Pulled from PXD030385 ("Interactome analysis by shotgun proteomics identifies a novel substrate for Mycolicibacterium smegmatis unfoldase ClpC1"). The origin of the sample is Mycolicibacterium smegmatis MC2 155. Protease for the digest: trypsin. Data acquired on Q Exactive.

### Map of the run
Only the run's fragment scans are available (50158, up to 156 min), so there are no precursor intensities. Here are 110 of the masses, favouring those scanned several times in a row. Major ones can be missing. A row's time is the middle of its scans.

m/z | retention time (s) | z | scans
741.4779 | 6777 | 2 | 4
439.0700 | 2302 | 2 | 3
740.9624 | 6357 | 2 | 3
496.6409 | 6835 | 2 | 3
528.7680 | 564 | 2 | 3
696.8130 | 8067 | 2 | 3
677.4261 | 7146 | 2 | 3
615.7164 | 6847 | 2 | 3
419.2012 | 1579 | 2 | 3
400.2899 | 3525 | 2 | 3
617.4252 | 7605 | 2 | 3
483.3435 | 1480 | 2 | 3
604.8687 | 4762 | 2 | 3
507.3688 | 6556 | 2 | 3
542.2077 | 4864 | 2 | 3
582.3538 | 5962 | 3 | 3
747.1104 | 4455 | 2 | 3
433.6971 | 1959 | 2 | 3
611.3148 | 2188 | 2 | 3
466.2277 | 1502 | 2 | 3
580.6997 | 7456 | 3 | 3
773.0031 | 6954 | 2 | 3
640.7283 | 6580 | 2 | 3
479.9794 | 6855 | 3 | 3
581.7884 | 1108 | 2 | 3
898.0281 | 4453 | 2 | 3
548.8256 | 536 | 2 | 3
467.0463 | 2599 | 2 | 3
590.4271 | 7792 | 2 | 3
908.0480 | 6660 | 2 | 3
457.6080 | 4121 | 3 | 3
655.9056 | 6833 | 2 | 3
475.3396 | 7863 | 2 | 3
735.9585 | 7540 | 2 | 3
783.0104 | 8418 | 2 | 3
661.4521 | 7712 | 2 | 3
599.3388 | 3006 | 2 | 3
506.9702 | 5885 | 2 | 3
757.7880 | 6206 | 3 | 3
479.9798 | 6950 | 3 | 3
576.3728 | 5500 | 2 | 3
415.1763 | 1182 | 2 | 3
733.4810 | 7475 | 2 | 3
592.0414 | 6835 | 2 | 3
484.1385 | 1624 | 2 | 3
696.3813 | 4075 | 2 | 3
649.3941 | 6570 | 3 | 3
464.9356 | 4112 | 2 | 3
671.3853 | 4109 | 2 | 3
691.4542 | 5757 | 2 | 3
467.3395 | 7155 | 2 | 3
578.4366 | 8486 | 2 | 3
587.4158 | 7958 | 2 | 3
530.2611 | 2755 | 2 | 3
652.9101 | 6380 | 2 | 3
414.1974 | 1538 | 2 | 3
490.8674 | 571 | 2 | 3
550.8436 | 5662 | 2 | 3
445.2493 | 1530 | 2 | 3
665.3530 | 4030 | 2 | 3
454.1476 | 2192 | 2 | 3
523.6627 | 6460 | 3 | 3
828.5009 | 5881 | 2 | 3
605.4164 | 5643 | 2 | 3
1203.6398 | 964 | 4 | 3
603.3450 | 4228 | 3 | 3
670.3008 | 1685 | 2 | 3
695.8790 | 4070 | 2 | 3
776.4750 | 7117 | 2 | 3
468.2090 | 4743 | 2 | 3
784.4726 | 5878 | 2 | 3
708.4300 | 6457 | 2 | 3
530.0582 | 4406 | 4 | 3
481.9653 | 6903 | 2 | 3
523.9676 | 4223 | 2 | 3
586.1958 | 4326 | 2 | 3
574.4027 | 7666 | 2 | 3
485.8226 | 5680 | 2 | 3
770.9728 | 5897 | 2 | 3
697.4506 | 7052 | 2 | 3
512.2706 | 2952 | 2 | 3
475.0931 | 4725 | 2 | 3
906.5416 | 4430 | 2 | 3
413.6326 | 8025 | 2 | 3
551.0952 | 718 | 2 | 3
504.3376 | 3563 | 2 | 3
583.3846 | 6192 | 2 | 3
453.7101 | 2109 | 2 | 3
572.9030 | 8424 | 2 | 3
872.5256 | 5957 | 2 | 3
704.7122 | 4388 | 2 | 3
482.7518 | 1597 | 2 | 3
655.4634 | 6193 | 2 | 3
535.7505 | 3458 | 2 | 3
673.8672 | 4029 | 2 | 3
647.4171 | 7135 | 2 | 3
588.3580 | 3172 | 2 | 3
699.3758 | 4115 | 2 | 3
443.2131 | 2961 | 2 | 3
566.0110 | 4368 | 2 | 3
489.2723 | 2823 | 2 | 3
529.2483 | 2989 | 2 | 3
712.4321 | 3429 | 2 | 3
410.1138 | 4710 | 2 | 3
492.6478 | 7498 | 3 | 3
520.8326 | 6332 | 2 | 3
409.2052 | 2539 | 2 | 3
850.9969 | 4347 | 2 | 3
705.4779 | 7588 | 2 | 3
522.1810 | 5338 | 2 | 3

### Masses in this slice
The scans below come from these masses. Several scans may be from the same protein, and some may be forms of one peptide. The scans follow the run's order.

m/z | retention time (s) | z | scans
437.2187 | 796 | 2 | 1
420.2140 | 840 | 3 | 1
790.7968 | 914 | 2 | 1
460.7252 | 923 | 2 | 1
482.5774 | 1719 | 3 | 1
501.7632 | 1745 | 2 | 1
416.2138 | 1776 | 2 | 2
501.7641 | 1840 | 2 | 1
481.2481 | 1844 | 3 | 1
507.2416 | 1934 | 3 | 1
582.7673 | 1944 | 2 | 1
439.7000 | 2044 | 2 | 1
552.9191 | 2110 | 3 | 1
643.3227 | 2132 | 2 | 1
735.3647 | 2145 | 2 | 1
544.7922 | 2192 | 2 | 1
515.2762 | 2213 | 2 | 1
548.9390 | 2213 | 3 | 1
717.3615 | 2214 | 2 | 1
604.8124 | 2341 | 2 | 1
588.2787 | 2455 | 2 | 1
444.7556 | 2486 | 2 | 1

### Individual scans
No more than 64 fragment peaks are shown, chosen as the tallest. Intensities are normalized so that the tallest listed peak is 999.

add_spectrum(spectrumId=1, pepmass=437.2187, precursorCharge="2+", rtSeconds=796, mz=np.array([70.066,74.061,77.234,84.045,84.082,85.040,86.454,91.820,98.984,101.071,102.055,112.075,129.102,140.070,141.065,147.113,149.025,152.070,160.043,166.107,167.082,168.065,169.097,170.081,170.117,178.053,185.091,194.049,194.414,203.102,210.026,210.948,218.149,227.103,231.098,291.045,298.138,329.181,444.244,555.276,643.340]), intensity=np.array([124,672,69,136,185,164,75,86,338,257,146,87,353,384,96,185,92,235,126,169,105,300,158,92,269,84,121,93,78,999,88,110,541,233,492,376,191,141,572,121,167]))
Ions assigned:
| m/z | ion |
|---|---|
| 203.102 | a(2) |
| 74.061 | a(1) |
| 444.244 | y(4) |
| 218.149 | y(2) |
| 231.098 | b(2) |
| 129.102 | y(1)-H2O |
| 101.071 | immonium Q |
| 227.103 | int. PE |
| 298.138 | int. PEA |
| 84.082 | immonium K-NH3 |
| 147.113 | y(1) |
| 643.340 | y(6) |
| 102.055 | immonium E |
| 329.181 | y(3)-H2O |
| 84.045 | immonium E-H2O |
| 70.066 | immonium P |
| 555.276 | y(5)-NH3 |
Interpretation: TEAQPEAK
Estimated confidence: good, 95%

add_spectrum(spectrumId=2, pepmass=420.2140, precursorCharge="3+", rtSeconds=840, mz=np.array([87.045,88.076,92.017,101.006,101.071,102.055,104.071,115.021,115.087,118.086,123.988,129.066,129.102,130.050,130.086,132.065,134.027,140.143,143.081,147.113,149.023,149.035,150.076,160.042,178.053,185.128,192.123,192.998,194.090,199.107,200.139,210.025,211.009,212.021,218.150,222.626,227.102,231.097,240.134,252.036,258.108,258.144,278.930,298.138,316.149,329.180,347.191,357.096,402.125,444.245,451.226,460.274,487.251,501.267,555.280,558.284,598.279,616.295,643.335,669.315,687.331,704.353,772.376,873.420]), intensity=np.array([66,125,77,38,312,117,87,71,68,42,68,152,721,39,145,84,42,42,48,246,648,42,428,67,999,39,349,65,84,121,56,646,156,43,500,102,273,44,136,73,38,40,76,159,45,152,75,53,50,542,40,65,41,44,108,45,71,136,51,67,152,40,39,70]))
Compared with scan 1, this peptide measures about 385.20 Da heavier. The peaks in common include scan 1's y(1), y(2), y(4) and y(6). Shifted by that mass: that scan's b(2) to 616.295 (b(6) here).
Ions assigned:
| m/z | ion |
|---|---|
| 129.102 | y(1)-H2O |
| 444.245 | y(4) |
| 218.150 | y(2) |
| 101.071 | a(2) |
| 147.113 | y(1) |
| 298.138 | int. PEA |
| 129.066 | b(2) |
| 687.331 | b(7) |
| 329.180 | y(3)-H2O |
| 130.086 | y(1)-NH3 |
| 616.295 | b(6) |
| 102.055 | immonium E |
| 555.280 | y(5)-NH3 |
| 222.626 | y(4) 2+ |
| 347.191 | y(3) |
| 598.279 | b(6)-H2O |
| 669.315 | b(7)-H2O |
| 200.139 | y(2)-H2O |
| 643.335 | y(6) |
| 501.267 | y(9) 2+ |
| 487.251 | b(5) |
| 772.376 | y(7) |
| 258.108 | b(3) |
Interpretation: AGEKTEAQPEAK
Estimated confidence: firm, 99%

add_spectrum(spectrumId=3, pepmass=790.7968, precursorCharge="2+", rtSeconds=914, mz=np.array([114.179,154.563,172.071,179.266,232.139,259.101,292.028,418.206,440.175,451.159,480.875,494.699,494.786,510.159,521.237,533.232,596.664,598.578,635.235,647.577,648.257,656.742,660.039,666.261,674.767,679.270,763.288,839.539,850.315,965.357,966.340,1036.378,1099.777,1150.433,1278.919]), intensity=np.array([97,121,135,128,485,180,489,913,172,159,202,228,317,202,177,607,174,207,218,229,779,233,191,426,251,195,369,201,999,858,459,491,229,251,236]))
Ions assigned:
| m/z | ion |
|---|---|
| 850.315 | y(8) |
| 418.206 | y(4) |
| 965.357 | y(9) |
| 648.257 | y(6) |
| 533.232 | y(5) |
| 1036.378 | y(10) |
| 232.139 | y(2) |
| 763.288 | y(7) |
| 1150.433 | y(11) |
| 259.101 | b(4) |
| 172.071 | b(3) |
Interpretation: GGGSGNNADSDDDGEGR at M+1
Estimated confidence: firm, 99%

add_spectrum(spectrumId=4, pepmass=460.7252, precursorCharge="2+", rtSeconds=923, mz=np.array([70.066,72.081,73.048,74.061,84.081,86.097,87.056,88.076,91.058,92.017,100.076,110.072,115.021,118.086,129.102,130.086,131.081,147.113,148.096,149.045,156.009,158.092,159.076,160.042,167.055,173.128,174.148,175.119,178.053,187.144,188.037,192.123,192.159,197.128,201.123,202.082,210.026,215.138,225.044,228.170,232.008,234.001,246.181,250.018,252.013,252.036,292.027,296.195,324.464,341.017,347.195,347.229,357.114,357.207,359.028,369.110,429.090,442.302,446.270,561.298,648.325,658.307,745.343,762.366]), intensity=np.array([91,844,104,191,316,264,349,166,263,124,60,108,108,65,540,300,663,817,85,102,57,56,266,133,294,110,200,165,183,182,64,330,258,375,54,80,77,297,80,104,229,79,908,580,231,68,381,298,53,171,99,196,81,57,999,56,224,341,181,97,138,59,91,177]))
Ions assigned:
| m/z | ion |
|---|---|
| 72.081 | immonium V |
| 131.081 | a(2) |
| 87.056 | immonium N |
| 159.076 | b(2) |
| 74.061 | immonium T |
| 446.270 | y(4) |
| 762.366 | y(7) |
| 175.119 | y(1) |
| 648.325 | y(6) |
| 561.298 | y(5) |
| 745.343 | y(7)-NH3 |
| 158.092 | y(1)-NH3 |
Interpretation: SANSDVATR
Estimated confidence: good, 90%

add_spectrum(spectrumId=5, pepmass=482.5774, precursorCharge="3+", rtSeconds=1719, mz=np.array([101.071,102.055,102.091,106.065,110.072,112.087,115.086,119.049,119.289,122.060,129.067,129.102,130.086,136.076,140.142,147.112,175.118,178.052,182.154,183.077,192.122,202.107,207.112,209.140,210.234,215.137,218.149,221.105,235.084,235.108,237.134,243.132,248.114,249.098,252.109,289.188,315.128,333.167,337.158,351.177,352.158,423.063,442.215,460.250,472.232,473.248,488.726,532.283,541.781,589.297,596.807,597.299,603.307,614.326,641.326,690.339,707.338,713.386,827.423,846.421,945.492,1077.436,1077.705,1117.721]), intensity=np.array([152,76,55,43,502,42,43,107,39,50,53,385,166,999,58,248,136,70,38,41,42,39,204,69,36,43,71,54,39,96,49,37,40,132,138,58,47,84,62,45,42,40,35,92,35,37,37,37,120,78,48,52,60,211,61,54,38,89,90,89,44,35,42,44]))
Ions assigned:
| m/z | ion |
|---|---|
| 136.076 | immonium Y |
| 110.072 | immonium H |
| 129.102 | y(1)-H2O |
| 147.112 | y(1) |
| 207.112 | a(2) |
| 130.086 | y(1)-NH3 |
| 101.071 | immonium Q |
| 541.781 | y(10) 2+ |
| 235.108 | b(2) |
| 713.386 | y(7)-H2O |
| 846.421 | y(8) |
| 218.149 | y(2) |
| 209.140 | int. HV-CO |
| 337.158 | int. AQH |
| 641.326 | y(12) 2+ |
| 603.307 | y(6) |
| 289.188 | y(3) |
| 597.299 | y(11)-NH3 2+ |
| 237.134 | int. HV |
| 596.807 | y(11)-H2O 2+ |
| 315.128 | int. AQD |
| 945.492 | y(9) |
| 352.158 | int. HVD |
| 473.248 | y(9) 2+ |
| 532.283 | y(5) |
Interpretation: YAQHVDKAQDAAK at M+1
Estimated confidence: firm, 99%

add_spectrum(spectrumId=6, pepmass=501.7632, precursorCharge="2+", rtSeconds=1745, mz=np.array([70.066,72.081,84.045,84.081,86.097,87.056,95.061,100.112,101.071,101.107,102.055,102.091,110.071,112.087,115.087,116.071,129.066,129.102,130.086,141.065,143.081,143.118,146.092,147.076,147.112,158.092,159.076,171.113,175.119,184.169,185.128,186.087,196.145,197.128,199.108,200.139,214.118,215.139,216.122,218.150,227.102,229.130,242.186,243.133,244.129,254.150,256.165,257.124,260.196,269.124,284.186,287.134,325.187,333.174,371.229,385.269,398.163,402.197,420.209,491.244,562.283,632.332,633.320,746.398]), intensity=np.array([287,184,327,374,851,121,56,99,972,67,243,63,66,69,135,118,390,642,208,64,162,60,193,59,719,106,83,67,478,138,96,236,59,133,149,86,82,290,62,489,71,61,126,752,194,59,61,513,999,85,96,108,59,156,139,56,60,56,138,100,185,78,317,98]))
Ions assigned:
| m/z | ion |
|---|---|
| 101.071 | a(2) |
| 86.097 | immonium L/I |
| 147.112 | y(1) |
| 129.102 | y(1)-H2O |
| 257.124 | b(3) |
| 218.150 | y(2) |
| 129.066 | b(2) |
| 84.081 | immonium K-NH3 |
| 84.045 | immonium Q-NH3 |
| 633.320 | y(7) |
| 130.086 | y(1)-NH3 |
| 562.283 | y(6) |
| 333.174 | y(3) |
| 420.209 | y(4) |
| 491.244 | y(5) |
| 746.398 | y(8) |
| 200.139 | y(2)-H2O |
| 214.118 | int. AAA |
| 101.107 | immonium K |
| 229.130 | a(3) |
| 256.165 | int. IAA |
| 402.197 | y(4)-H2O |
Interpretation: AGQIAAASN[Deamidated]AK
Estimated confidence: firm, 99%

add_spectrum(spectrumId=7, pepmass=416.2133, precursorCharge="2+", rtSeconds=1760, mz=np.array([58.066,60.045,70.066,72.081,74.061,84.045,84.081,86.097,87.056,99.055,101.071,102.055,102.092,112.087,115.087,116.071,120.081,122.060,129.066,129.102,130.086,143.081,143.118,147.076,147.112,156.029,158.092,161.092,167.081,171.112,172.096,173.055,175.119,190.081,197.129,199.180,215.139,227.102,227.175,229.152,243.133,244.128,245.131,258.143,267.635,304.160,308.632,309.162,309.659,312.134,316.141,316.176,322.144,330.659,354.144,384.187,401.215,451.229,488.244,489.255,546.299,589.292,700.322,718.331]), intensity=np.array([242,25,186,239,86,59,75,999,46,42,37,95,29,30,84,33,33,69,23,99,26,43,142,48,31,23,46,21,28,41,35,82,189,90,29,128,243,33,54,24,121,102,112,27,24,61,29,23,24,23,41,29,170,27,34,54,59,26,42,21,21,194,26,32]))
Ions assigned:
| m/z | ion |
|---|---|
| 86.097 | immonium L/I |
| 215.139 | a(2) |
| 589.292 | y(5) |
| 175.119 | y(1) |
| 70.066 | immonium P |
| 243.133 | b(2) |
| 102.055 | immonium E |
| 74.061 | immonium T |
| 304.160 | y(2) |
| 401.215 | y(3) |
| 84.045 | immonium E-H2O |
| 384.187 | y(3)-NH3 |
| 158.092 | y(1)-NH3 |
| 488.244 | y(4) |
| 227.102 | int. PE |
| 718.331 | y(6) |
| 112.087 | immonium R-NH3 |
| 700.322 | y(6)-H2O |
| 60.045 | immonium S |
Interpretation: LETSPER
Estimated confidence: firm, 99%

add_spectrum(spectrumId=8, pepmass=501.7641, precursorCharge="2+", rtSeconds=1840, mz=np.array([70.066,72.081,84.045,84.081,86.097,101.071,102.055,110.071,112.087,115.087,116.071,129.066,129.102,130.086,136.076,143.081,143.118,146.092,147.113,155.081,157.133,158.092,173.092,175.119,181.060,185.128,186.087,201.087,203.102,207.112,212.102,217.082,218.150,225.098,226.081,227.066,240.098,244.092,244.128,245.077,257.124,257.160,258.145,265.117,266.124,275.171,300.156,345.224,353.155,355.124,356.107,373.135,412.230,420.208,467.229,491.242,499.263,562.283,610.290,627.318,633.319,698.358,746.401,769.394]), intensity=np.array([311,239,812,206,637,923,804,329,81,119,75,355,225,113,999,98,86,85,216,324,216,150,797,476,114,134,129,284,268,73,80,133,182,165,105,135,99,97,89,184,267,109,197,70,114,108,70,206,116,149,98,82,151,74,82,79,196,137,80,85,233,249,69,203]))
Same precursor as scan 6, but 2 min later. The peaks in common include that scan's b(3), y(1), y(2), y(4), y(5), y(6), y(7) and y(8).
Ions assigned:
| m/z | ion |
|---|---|
| 101.071 | a(2) |
| 84.045 | immonium Q-NH3 |
| 86.097 | immonium L/I |
| 129.066 | b(2) |
| 257.124 | b(3) |
| 633.319 | y(7) |
| 129.102 | y(1)-H2O |
| 147.113 | y(1) |
| 84.081 | immonium K-NH3 |
| 218.150 | y(2) |
| 562.283 | y(6) |
| 130.086 | y(1)-NH3 |
| 240.098 | b(3)-NH3 |
| 491.242 | y(5) |
| 420.208 | y(4) |
| 746.401 | y(8) |
Interpretation: AGQIAAASN[Deamidated]AK
Estimated confidence: firm, 98%

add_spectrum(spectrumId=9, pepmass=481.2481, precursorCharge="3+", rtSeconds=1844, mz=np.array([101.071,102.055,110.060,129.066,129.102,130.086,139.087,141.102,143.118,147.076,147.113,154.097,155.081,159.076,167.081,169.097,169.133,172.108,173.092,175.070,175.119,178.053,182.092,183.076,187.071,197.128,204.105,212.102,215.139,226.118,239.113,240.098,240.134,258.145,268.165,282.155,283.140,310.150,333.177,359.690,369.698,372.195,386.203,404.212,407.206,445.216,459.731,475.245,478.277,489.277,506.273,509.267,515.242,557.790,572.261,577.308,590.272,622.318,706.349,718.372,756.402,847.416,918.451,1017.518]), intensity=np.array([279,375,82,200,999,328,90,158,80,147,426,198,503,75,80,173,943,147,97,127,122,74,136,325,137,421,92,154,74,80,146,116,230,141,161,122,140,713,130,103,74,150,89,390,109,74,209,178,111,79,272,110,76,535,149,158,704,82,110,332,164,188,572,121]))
Ions assigned:
| m/z | ion |
|---|---|
| 129.102 | y(1)-H2O |
| 169.133 | int. PV-CO |
| 310.150 | b(4)-H2O |
| 590.272 | y(6) |
| 918.451 | y(9) |
| 557.790 | y(11) 2+ |
| 147.113 | y(1) |
| 197.128 | int. PV |
| 404.212 | y(4) |
| 102.055 | immonium E |
| 718.372 | y(7) |
| 130.086 | y(1)-NH3 |
| 183.076 | b(2)-NH3 |
| 101.071 | a(1) |
| 506.273 | b(6)-H2O |
| 459.731 | y(9) 2+ |
| 129.066 | int. AG |
| 847.416 | y(8) |
| 475.245 | precursor-H2O 3+ |
| 169.097 | int. AP |
| 268.165 | int. APV |
| 141.102 | int. AP-CO |
| 577.308 | b(7)-H2O |
| 572.261 | y(6)-H2O |
| 172.108 | a(2) |
| 239.113 | b(3)-H2O |
| 258.145 | y(2)-H2O |
| 187.071 | int. GE |
| 182.092 | b(2)-H2O |
| 333.177 | y(3) |
| 1017.518 | y(10) |
| 240.098 | b(3)-NH3 |
| 509.267 | y(10) 2+ |
| 706.349 | b(8)-H2O |
| 407.206 | b(5)-H2O |
| 359.690 | y(7) 2+ |
| 386.203 | y(4)-H2O |
| 226.118 | int. GAP |
| 515.242 | y(5)-H2O |
| 159.076 | int. GE-CO |
Interpretation: QAGAPVAEKGEAGEK
Estimated confidence: firm, 99%

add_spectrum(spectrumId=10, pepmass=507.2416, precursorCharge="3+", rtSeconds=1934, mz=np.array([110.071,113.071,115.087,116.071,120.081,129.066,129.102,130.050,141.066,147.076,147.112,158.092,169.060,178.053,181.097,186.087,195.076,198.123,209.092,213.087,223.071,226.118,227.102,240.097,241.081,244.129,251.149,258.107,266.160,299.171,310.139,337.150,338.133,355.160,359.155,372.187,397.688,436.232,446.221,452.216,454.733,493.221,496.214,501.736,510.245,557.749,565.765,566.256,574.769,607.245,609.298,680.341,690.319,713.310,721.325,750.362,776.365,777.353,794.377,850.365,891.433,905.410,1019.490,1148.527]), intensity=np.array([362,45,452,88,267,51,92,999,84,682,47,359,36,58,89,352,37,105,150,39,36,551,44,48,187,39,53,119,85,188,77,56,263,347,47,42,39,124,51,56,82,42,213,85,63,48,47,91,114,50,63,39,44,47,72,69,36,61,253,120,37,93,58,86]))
Ions assigned:
| m/z | ion |
|---|---|
| 130.050 | y(1)-NH3 |
| 147.076 | y(1) |
| 226.118 | int. PQ |
| 110.071 | immonium H |
| 158.092 | a(2) |
| 186.087 | b(2) |
| 355.160 | y(3)-NH3 |
| 794.377 | b(7) |
| 496.214 | int. HKDD |
| 299.171 | b(3) |
| 209.092 | int. EP-H2O |
| 436.232 | b(4) |
| 258.107 | y(2)-NH3 |
| 574.769 | b(10) 2+ |
| 198.123 | int. PQ-CO |
| 566.256 | b(10)-NH3 2+ |
| 1148.527 | b(10) |
| 501.736 | b(9)-NH3 2+ |
| 266.160 | int. HK |
| 510.245 | b(9) 2+ |
| 777.353 | b(7)-NH3 |
| 1019.490 | b(9) |
| 452.216 | int. PQEP |
| 251.149 | int. IH |
| 446.221 | b(8) 2+ |
| 129.066 | y(1)-H2O |
| 565.765 | b(10)-H2O 2+ |
| 359.155 | int. KDD |
| 227.102 | int. EP |
| 372.187 | y(3) |
| 213.087 | int. DP |
| 244.129 | int. KD |
| 397.688 | b(7) 2+ |
| 891.433 | b(8) |
| 169.060 | b(2)-NH3 |
| 776.365 | b(7)-H2O |
Interpretation: NAIHKDDPQEPQQ
Estimated confidence: good, 95%

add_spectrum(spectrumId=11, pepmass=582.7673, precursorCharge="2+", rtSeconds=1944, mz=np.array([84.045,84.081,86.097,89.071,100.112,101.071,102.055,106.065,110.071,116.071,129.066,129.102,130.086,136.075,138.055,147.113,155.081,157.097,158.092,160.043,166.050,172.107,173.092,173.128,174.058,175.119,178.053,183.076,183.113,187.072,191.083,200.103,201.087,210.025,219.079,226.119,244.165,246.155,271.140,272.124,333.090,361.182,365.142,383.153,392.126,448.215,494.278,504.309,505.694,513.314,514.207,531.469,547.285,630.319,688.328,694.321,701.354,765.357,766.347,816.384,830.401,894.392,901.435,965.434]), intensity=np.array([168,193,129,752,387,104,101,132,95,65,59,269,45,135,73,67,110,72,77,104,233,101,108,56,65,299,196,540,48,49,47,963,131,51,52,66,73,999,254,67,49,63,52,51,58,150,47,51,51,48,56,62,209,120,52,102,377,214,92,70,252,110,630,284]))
Ions assigned:
| m/z | ion |
|---|---|
| 246.155 | y(2) |
| 200.103 | b(2) |
| 901.435 | y(9)-CH4SO |
| 183.076 | b(2)-NH3 |
| 701.354 | y(7)-CH4SO |
| 175.119 | y(1) |
| 965.434 | y(9) |
| 271.140 | b(3) |
| 830.401 | y(8)-CH4SO |
| 765.357 | y(7) |
| 547.285 | y(5) |
| 84.045 | immonium E-H2O |
| 448.215 | y(4) |
| 201.087 | int. AE |
| 630.319 | y(6)-CH4SO |
| 894.392 | y(8) |
| 173.092 | int. AE-CO |
| 101.071 | immonium Q |
| 694.321 | y(6) |
| 102.055 | immonium E |
| 172.107 | a(2) |
| 158.092 | y(1)-NH3 |
| 272.124 | int. AEA |
| 361.182 | y(3) |
| 219.079 | int. AM[Oxidation] |
| 383.153 | b(4)-NH3 |
| 187.072 | int. DA |
| 191.083 | int. AM[Oxidation]-CO |
Interpretation: AQAEAM[Oxidation]VSDAR
Estimated confidence: firm, 99%

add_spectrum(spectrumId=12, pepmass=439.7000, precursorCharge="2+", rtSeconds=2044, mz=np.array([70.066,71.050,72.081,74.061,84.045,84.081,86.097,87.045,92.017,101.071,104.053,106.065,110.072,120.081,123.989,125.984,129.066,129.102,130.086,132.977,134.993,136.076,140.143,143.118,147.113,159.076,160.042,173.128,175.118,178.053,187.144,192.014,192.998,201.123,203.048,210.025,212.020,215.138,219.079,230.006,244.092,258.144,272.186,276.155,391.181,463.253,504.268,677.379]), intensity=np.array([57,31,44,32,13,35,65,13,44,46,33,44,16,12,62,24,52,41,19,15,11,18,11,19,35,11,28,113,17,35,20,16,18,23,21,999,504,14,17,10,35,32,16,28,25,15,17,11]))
Ions assigned:
| m/z | ion |
|---|---|
| 86.097 | immonium L/I |
| 129.066 | b(2) |
| 101.071 | a(2) |
| 129.102 | y(1)-H2O |
| 244.092 | b(3) |
| 147.113 | y(1) |
| 84.081 | immonium K-NH3 |
| 104.053 | immonium M |
| 258.144 | y(2)-H2O |
| 276.155 | y(2) |
| 391.181 | y(3) |
| 130.086 | y(1)-NH3 |
| 504.268 | y(4) |
| 84.045 | immonium E-H2O |
Interpretation: AGDMIDEK
Estimated confidence: good, 90%

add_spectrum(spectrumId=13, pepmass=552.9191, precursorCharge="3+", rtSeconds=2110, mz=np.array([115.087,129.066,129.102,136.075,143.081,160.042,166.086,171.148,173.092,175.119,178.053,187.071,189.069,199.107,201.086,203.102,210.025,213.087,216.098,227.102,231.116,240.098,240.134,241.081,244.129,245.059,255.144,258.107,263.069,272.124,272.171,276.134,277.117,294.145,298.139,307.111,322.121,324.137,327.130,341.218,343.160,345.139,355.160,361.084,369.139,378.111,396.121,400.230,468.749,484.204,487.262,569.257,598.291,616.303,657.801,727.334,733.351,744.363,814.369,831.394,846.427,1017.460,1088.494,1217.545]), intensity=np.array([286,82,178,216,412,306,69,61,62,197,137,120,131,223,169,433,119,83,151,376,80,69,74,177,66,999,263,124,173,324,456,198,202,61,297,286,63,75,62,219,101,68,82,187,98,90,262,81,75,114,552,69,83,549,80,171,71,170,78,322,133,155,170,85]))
Ions assigned:
| m/z | ion |
|---|---|
| 487.262 | y(4) |
| 616.303 | y(5) |
| 272.171 | y(2) |
| 143.081 | b(2) |
| 272.124 | b(3) |
| 831.394 | y(7) |
| 298.139 | int. EAP |
| 115.087 | a(2) |
| 255.144 | y(2)-NH3 |
| 175.119 | y(1) |
| 727.334 | y(6)-NH3 |
| 1088.494 | y(10) |
| 744.363 | y(6) |
| 1017.460 | y(9) |
| 258.107 | int. EAG |
| 484.204 | int. PEAGE |
| 343.160 | b(4) |
| 1217.545 | y(11) |
| 598.291 | y(5)-H2O |
| 355.160 | int. PEAG |
| 400.230 | y(3) |
| 657.801 | y(12) 2+ |
| 814.369 | y(7)-NH3 |
| 240.098 | int. EAG-H2O |
| 569.257 | b(6) |
| 345.139 | int. ESQ |
| 244.129 | a(3) |
| 327.130 | int. ESQ-H2O |
Interpretation: AAEAPEAGESQESQPR
Estimated confidence: firm, 99%

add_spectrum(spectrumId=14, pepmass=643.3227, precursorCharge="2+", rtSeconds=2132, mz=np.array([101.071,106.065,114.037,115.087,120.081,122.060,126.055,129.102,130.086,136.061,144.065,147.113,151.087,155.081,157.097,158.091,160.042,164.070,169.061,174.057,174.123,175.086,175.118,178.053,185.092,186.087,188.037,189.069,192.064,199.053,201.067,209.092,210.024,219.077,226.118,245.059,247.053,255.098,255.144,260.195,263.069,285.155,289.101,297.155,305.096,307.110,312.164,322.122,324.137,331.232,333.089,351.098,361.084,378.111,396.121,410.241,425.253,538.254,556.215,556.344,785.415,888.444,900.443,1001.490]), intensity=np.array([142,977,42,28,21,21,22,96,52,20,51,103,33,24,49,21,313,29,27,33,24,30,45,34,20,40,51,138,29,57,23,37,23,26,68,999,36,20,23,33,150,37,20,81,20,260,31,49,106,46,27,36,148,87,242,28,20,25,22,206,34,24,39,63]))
Ions assigned:
| m/z | ion |
|---|---|
| 556.344 | y(5) |
| 101.071 | immonium Q |
| 147.113 | y(1) |
| 129.102 | a(2) |
| 1001.490 | y(9) |
| 130.086 | y(1)-NH3 |
| 157.097 | b(2) |
| 331.232 | y(3) |
| 900.443 | y(8) |
| 285.155 | b(3) |
| 785.415 | y(7) |
| 260.195 | y(2) |
Interpretation: VGQTDNDPQAIK
Estimated confidence: good, 90%

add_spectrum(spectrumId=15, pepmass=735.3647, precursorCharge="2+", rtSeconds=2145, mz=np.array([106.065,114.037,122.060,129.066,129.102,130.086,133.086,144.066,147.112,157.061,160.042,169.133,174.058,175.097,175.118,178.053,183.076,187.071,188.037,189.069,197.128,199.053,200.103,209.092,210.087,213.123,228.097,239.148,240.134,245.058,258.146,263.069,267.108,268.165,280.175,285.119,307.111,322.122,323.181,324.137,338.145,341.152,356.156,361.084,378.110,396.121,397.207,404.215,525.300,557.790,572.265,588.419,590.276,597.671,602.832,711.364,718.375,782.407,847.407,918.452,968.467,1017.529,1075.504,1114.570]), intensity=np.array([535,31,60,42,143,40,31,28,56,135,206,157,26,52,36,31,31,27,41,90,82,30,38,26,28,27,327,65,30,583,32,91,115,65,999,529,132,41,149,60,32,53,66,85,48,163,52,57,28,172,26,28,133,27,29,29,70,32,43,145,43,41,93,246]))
Against scan 9, this peptide measures about 27.99 Da heavier. Recurring here: scan 9's y(1), y(4), y(6), y(7), y(8), y(9), y(10) and y(11) 2+.
Ions assigned:
| m/z | ion |
|---|---|
| 285.119 | b(3) |
| 228.097 | b(2) |
| 1114.570 | y(11) |
| 557.790 | y(11) 2+ |
| 918.452 | y(9) |
| 129.102 | y(1)-H2O |
| 157.061 | b(1) |
| 590.276 | y(6) |
| 267.108 | b(3)-H2O |
| 718.375 | y(7) |
| 356.156 | b(4) |
| 268.165 | int. APV |
| 404.215 | y(4) |
| 147.112 | y(1) |
| 397.207 | int. PVAE |
| 847.407 | y(8) |
| 129.066 | a(1) |
| 1017.529 | y(10) |
| 130.086 | y(1)-NH3 |
| 200.103 | a(2) |
| 338.145 | b(4)-H2O |
| 258.146 | y(2)-H2O |
| 525.300 | int. PVAEK |
| 210.087 | b(2)-H2O |
| 572.265 | y(6)-H2O |
Interpretation: [Formyl]-QAGAPVAEKGEAGEK
Estimated confidence: good, 90%

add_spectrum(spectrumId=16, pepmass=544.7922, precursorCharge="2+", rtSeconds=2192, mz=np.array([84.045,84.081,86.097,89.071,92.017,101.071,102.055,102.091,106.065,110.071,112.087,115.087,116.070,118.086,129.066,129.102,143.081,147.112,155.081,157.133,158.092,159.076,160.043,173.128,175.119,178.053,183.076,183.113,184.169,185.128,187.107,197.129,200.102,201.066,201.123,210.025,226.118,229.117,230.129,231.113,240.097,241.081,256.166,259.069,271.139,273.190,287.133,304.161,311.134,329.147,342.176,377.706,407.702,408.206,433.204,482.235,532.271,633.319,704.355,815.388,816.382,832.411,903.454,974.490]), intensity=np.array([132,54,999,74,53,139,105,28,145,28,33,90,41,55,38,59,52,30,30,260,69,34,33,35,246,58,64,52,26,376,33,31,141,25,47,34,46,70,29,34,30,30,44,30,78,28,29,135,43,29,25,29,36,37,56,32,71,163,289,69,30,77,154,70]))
Ions assigned:
| m/z | ion |
|---|---|
| 86.097 | immonium L/I |
| 185.128 | b(2) |
| 704.355 | y(6) |
| 157.133 | a(2) |
| 175.119 | y(1) |
| 633.319 | y(5) |
| 903.454 | y(8) |
| 200.102 | int. AQ |
| 101.071 | immonium Q |
| 304.161 | y(2) |
| 84.045 | immonium E-H2O |
| 102.055 | immonium E |
| 115.087 | int. AA-CO |
| 271.139 | int. AAQ |
| 832.411 | y(7) |
| 532.271 | y(4) |
| 229.117 | int. VE |
| 974.490 | y(9) |
| 815.388 | y(7)-NH3 |
| 158.092 | y(1)-NH3 |
| 433.204 | y(3) |
| 183.113 | int. TV-H2O |
| 143.081 | int. AA |
| 201.123 | int. TV |
| 256.166 | b(3) |
| 408.206 | y(7)-H2O 2+ 13C |
| 407.702 | y(7)-H2O 2+ |
| 173.128 | int. TV-CO |
| 112.087 | immonium R-NH3 |
| 287.133 | y(2)-NH3 |
| 342.176 | int. AAQA |
Interpretation: IAAQATVEER at M+1
Estimated confidence: firm, 99%

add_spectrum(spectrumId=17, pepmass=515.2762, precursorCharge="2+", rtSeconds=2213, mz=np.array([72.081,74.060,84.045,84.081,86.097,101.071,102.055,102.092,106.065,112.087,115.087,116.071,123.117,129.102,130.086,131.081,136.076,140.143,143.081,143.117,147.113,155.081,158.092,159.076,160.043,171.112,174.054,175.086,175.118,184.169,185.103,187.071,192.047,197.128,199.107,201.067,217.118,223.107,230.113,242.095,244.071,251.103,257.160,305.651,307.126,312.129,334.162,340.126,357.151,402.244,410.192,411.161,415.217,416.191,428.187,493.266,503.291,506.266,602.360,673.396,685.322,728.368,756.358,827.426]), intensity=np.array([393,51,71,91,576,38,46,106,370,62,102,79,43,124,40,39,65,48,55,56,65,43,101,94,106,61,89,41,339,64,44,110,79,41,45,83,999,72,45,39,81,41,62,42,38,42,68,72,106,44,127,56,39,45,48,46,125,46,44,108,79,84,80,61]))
Ions assigned:
| m/z | ion |
|---|---|
| 72.081 | immonium V |
| 175.118 | y(1) |
| 503.291 | y(5) |
| 673.396 | y(7) |
| 357.151 | b(3) |
| 158.092 | y(1)-NH3 |
| 728.368 | a(8) |
| 756.358 | b(8) |
| 685.322 | b(7) |
| 340.126 | b(3)-NH3 |
| 334.162 | b(7)-H2O 2+ |
| 112.087 | immonium R-NH3 |
| 257.160 | y(2)-NH3 |
| 411.161 | b(4)-NH3 |
| 74.060 | immonium T |
| 428.187 | b(4) |
| 506.266 | precursor-H2O 2+ |
| 230.113 | int. TGA |
| 185.103 | b(1) |
| 602.360 | y(6) |
| 402.244 | y(4) |
| 305.651 | b(6)-H2O 2+ |
Interpretation: [Formyl]-RGDAVTGAVR
Estimated confidence: good, 85%

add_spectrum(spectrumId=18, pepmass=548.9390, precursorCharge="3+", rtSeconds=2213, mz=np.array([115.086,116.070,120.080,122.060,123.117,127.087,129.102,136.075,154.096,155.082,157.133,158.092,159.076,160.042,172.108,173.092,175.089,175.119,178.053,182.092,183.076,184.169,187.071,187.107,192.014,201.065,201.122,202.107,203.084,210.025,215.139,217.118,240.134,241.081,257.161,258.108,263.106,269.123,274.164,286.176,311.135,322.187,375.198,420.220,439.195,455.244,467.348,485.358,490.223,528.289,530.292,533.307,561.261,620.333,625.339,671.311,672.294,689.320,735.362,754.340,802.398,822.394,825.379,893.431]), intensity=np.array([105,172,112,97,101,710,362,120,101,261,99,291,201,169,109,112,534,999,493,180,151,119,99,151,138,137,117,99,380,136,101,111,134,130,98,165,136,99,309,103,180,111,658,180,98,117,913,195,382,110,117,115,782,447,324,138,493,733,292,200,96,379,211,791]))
Ions assigned:
| m/z | ion |
|---|---|
| 175.119 | y(1) |
| 561.261 | y(5) |
| 689.320 | y(6) |
| 375.198 | y(3) |
| 672.294 | y(6)-NH3 |
| 490.223 | y(4) |
| 158.092 | y(1)-NH3 |
| 825.379 | b(8)-NH3 |
| 754.340 | b(7)-NH3 |
| 182.092 | b(2)-H2O |
| 311.135 | b(3)-NH3 |
| 258.108 | int. ADA |
| 183.076 | b(2)-NH3 |
| 671.311 | y(6)-H2O |
| 172.108 | a(2) |
| 439.195 | b(4)-H2O |
| 802.398 | y(7) |
Interpretation: QAQEKADALQADAER at M+1
Estimated confidence: good, 90%

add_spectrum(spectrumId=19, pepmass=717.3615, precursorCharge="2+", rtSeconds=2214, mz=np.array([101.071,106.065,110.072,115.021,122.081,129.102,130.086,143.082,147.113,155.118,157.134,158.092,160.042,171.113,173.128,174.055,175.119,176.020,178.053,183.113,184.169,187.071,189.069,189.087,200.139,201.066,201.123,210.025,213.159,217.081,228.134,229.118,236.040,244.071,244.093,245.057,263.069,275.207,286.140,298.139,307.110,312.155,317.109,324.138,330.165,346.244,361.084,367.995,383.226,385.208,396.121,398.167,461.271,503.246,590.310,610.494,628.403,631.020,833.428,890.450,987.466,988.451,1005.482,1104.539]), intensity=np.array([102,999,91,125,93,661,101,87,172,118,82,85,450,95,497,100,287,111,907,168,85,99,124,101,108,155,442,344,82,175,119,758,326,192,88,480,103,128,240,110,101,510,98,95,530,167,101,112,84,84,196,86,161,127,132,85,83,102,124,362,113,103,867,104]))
Ions assigned:
| m/z | ion |
|---|---|
| 1005.482 | y(10) |
| 229.118 | b(2) |
| 129.102 | y(1)-H2O |
| 330.165 | b(3) |
| 312.155 | b(3)-H2O |
| 201.123 | a(2) |
| 890.450 | y(9) |
| 147.113 | y(1) |
| 346.244 | y(3) |
| 461.271 | y(4) |
| 590.310 | y(5) |
| 275.207 | y(2) |
| 503.246 | y(10) 2+ |
| 833.428 | y(8) |
| 987.466 | y(10)-H2O |
| 988.451 | y(10)-NH3 |
| 130.086 | y(1)-NH3 |
| 317.109 | int. N[Deamidated]GGS |
Interpretation: LDTVN[Deamidated]GGSVEDAKK
Estimated confidence: firm, 99%

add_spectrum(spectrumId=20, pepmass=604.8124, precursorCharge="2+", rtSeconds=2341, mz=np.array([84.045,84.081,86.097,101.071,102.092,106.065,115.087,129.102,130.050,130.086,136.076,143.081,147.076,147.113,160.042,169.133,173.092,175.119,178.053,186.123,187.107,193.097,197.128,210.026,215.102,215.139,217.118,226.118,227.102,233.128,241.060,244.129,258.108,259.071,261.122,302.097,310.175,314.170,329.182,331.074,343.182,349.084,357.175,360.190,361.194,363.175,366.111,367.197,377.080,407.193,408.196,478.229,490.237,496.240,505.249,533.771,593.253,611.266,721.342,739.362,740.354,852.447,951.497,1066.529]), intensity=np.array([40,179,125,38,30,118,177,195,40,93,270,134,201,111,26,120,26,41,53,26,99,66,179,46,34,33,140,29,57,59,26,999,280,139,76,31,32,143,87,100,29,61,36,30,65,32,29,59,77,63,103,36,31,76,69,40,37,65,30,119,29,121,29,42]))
Ions assigned:
| m/z | ion |
|---|---|
| 258.108 | b(3) |
| 136.076 | immonium Y |
| 129.102 | y(1)-H2O |
| 84.081 | immonium K-NH3 |
| 115.087 | a(2) |
| 143.081 | b(2) |
| 86.097 | immonium L/I |
| 852.447 | y(7) |
| 739.362 | y(6) |
| 147.113 | y(1) |
| 130.086 | y(1)-NH3 |
| 329.182 | a(4) |
| 496.240 | y(4) |
| 611.266 | y(5) |
| 367.197 | y(3) |
| 1066.529 | y(9) |
| 84.045 | immonium E-H2O |
| 533.771 | y(9) 2+ |
| 593.253 | y(5)-H2O |
| 478.229 | y(4)-H2O |
| 357.175 | b(4) |
| 310.175 | y(2) |
| 302.097 | int. DEG |
| 721.342 | y(6)-H2O |
Interpretation: AADVLKDEGYK
Estimated confidence: firm, 99%

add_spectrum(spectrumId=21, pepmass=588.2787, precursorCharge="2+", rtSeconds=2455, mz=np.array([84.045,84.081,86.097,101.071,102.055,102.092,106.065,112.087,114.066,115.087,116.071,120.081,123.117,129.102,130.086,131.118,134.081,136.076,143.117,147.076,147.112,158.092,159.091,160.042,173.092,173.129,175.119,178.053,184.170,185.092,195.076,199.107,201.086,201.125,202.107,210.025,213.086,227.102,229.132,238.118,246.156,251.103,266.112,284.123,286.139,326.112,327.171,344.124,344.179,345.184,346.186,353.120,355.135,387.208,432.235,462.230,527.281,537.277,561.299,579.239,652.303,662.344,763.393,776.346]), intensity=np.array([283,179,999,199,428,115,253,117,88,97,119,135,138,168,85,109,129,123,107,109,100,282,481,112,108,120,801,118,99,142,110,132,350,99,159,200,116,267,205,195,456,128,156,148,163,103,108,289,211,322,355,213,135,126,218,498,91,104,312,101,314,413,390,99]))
Ions assigned:
| m/z | ion |
|---|---|
| 175.119 | y(1) |
| 462.230 | y(4) |
| 246.156 | y(2) |
| 102.055 | immonium E |
| 662.344 | y(6) |
| 763.393 | y(7) |
| 561.299 | y(5) |
| 84.045 | a(1) |
| 158.092 | y(1)-NH3 |
| 229.132 | y(2)-NH3 |
| 101.071 | immonium Q |
| 266.112 | b(3)-H2O |
| 284.123 | b(3) |
| 185.092 | a(2) |
| 112.087 | immonium R-NH3 |
| 213.086 | b(2) |
| 195.076 | b(2)-H2O |
Interpretation: [Gln->pyro-Glu]-QTAETTVSEAR
Estimated confidence: firm, 99%

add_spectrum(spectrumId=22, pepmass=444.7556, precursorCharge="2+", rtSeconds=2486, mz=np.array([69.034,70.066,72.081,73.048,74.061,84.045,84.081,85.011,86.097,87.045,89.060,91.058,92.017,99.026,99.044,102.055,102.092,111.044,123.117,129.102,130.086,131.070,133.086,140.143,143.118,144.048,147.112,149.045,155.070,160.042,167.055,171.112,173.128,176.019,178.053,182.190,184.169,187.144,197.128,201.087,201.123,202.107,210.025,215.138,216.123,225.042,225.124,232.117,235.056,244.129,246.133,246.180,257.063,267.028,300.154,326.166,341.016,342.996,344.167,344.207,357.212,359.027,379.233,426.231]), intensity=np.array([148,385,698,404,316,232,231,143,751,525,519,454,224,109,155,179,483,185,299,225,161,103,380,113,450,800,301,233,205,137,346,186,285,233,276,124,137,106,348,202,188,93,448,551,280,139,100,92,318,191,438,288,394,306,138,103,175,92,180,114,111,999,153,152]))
Ions assigned:
| m/z | ion |
|---|---|
| 86.097 | immonium L/I |
| 72.081 | immonium V |
| 215.138 | a(2) |
| 74.061 | immonium T |
| 147.112 | y(1) |
| 246.180 | y(2) |
| 84.045 | immonium E-H2O |
| 84.081 | immonium K-NH3 |
| 129.102 | y(1)-H2O |
| 102.055 | a(1) |
| 130.086 | y(1)-NH3 |
| 357.212 | y(3)-H2O |
| 326.166 | b(3)-H2O |
| 225.124 | b(2)-H2O |
Interpretation: ELTVAEVK
Estimated confidence: speculative, 25%

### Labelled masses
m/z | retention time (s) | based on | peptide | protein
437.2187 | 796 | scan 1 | TEAQPEAK | rho
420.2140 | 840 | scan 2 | AGEKTEAQPEAK | rho
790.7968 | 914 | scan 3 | GGGSGNNADSDDDGEGR at M+1 | rho
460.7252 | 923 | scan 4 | SANSDVATR | hisF
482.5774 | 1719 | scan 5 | YAQHVDKAQDAAK at M+1 | Kanamycin biosynthetic protein (A0R3Y1)
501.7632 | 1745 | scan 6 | AGQIAAASN[Deamidated]AK | UspA domain protein (I7GAK0)
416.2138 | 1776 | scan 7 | LETSPER | rho
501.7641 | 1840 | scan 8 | AGQIAAASN[Deamidated]AK | UspA domain protein (I7GAK0)
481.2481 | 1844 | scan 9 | QAGAPVAEKGEAGEK | rho
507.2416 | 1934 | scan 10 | NAIHKDDPQEPQQ | Kanamycin biosynthetic protein (A0R3Y1)
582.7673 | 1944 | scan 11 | AQAEAM[Oxidation]VSDAR | wag31
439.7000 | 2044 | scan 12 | AGDMIDEK | Kanamycin biosynthetic protein (A0R3Y1)
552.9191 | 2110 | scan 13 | AAEAPEAGESQESQPR | rho
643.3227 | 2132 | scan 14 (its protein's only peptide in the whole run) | VGQTDNDPQAIK | Ferredoxin (A0R2I1) (rests on one peptide)
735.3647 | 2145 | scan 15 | [Formyl]-QAGAPVAEKGEAGEK | rho
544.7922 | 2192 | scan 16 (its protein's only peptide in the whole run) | IAAQATVEER at M+1 | coaE (rests on one peptide)
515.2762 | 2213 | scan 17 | [Formyl]-RGDAVTGAVR | rho
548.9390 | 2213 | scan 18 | QAQEKADALQADAER at M+1 | wag31
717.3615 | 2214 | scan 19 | LDTVN[Deamidated]GGSVEDAKK | rho
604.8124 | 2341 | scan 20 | AADVLKDEGYK | UspA domain protein (I7GAK0)
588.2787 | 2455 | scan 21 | [Gln->pyro-Glu]-QTAETTVSEAR | wag31
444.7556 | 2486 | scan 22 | ELTVAEVK (only a guess) | hisF, if the peptide is right

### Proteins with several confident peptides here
- Scans 1, 2, 3, 7, 9, 13, 15, 17 and 19: 8 peptides of Transcription termination factor Rho (rho, I7G6F1). These scans cover residues 133-159, 193-208, 255-271, 346-355, 377-390 and 408-414 of its 685 residues.
- Scans 5, 10 and 12: 3 peptides of Kanamycin biosynthetic protein (MSMEG_5635, A0R3Y1). These scans cover residues 25-32 and 37-62 of its 62 residues.
- Scans 6, 8 and 20: 2 peptides of UspA domain protein (MSMEI_3722, I7GAK0). These scans cover residues 24-34 and 50-60 of its 147 residues.
- Scans 11, 18 and 21: 3 peptides of Cell wall synthesis protein Wag31 (wag31, A0R006). These scans cover residues 144-165 and 185-199 of its 272 residues.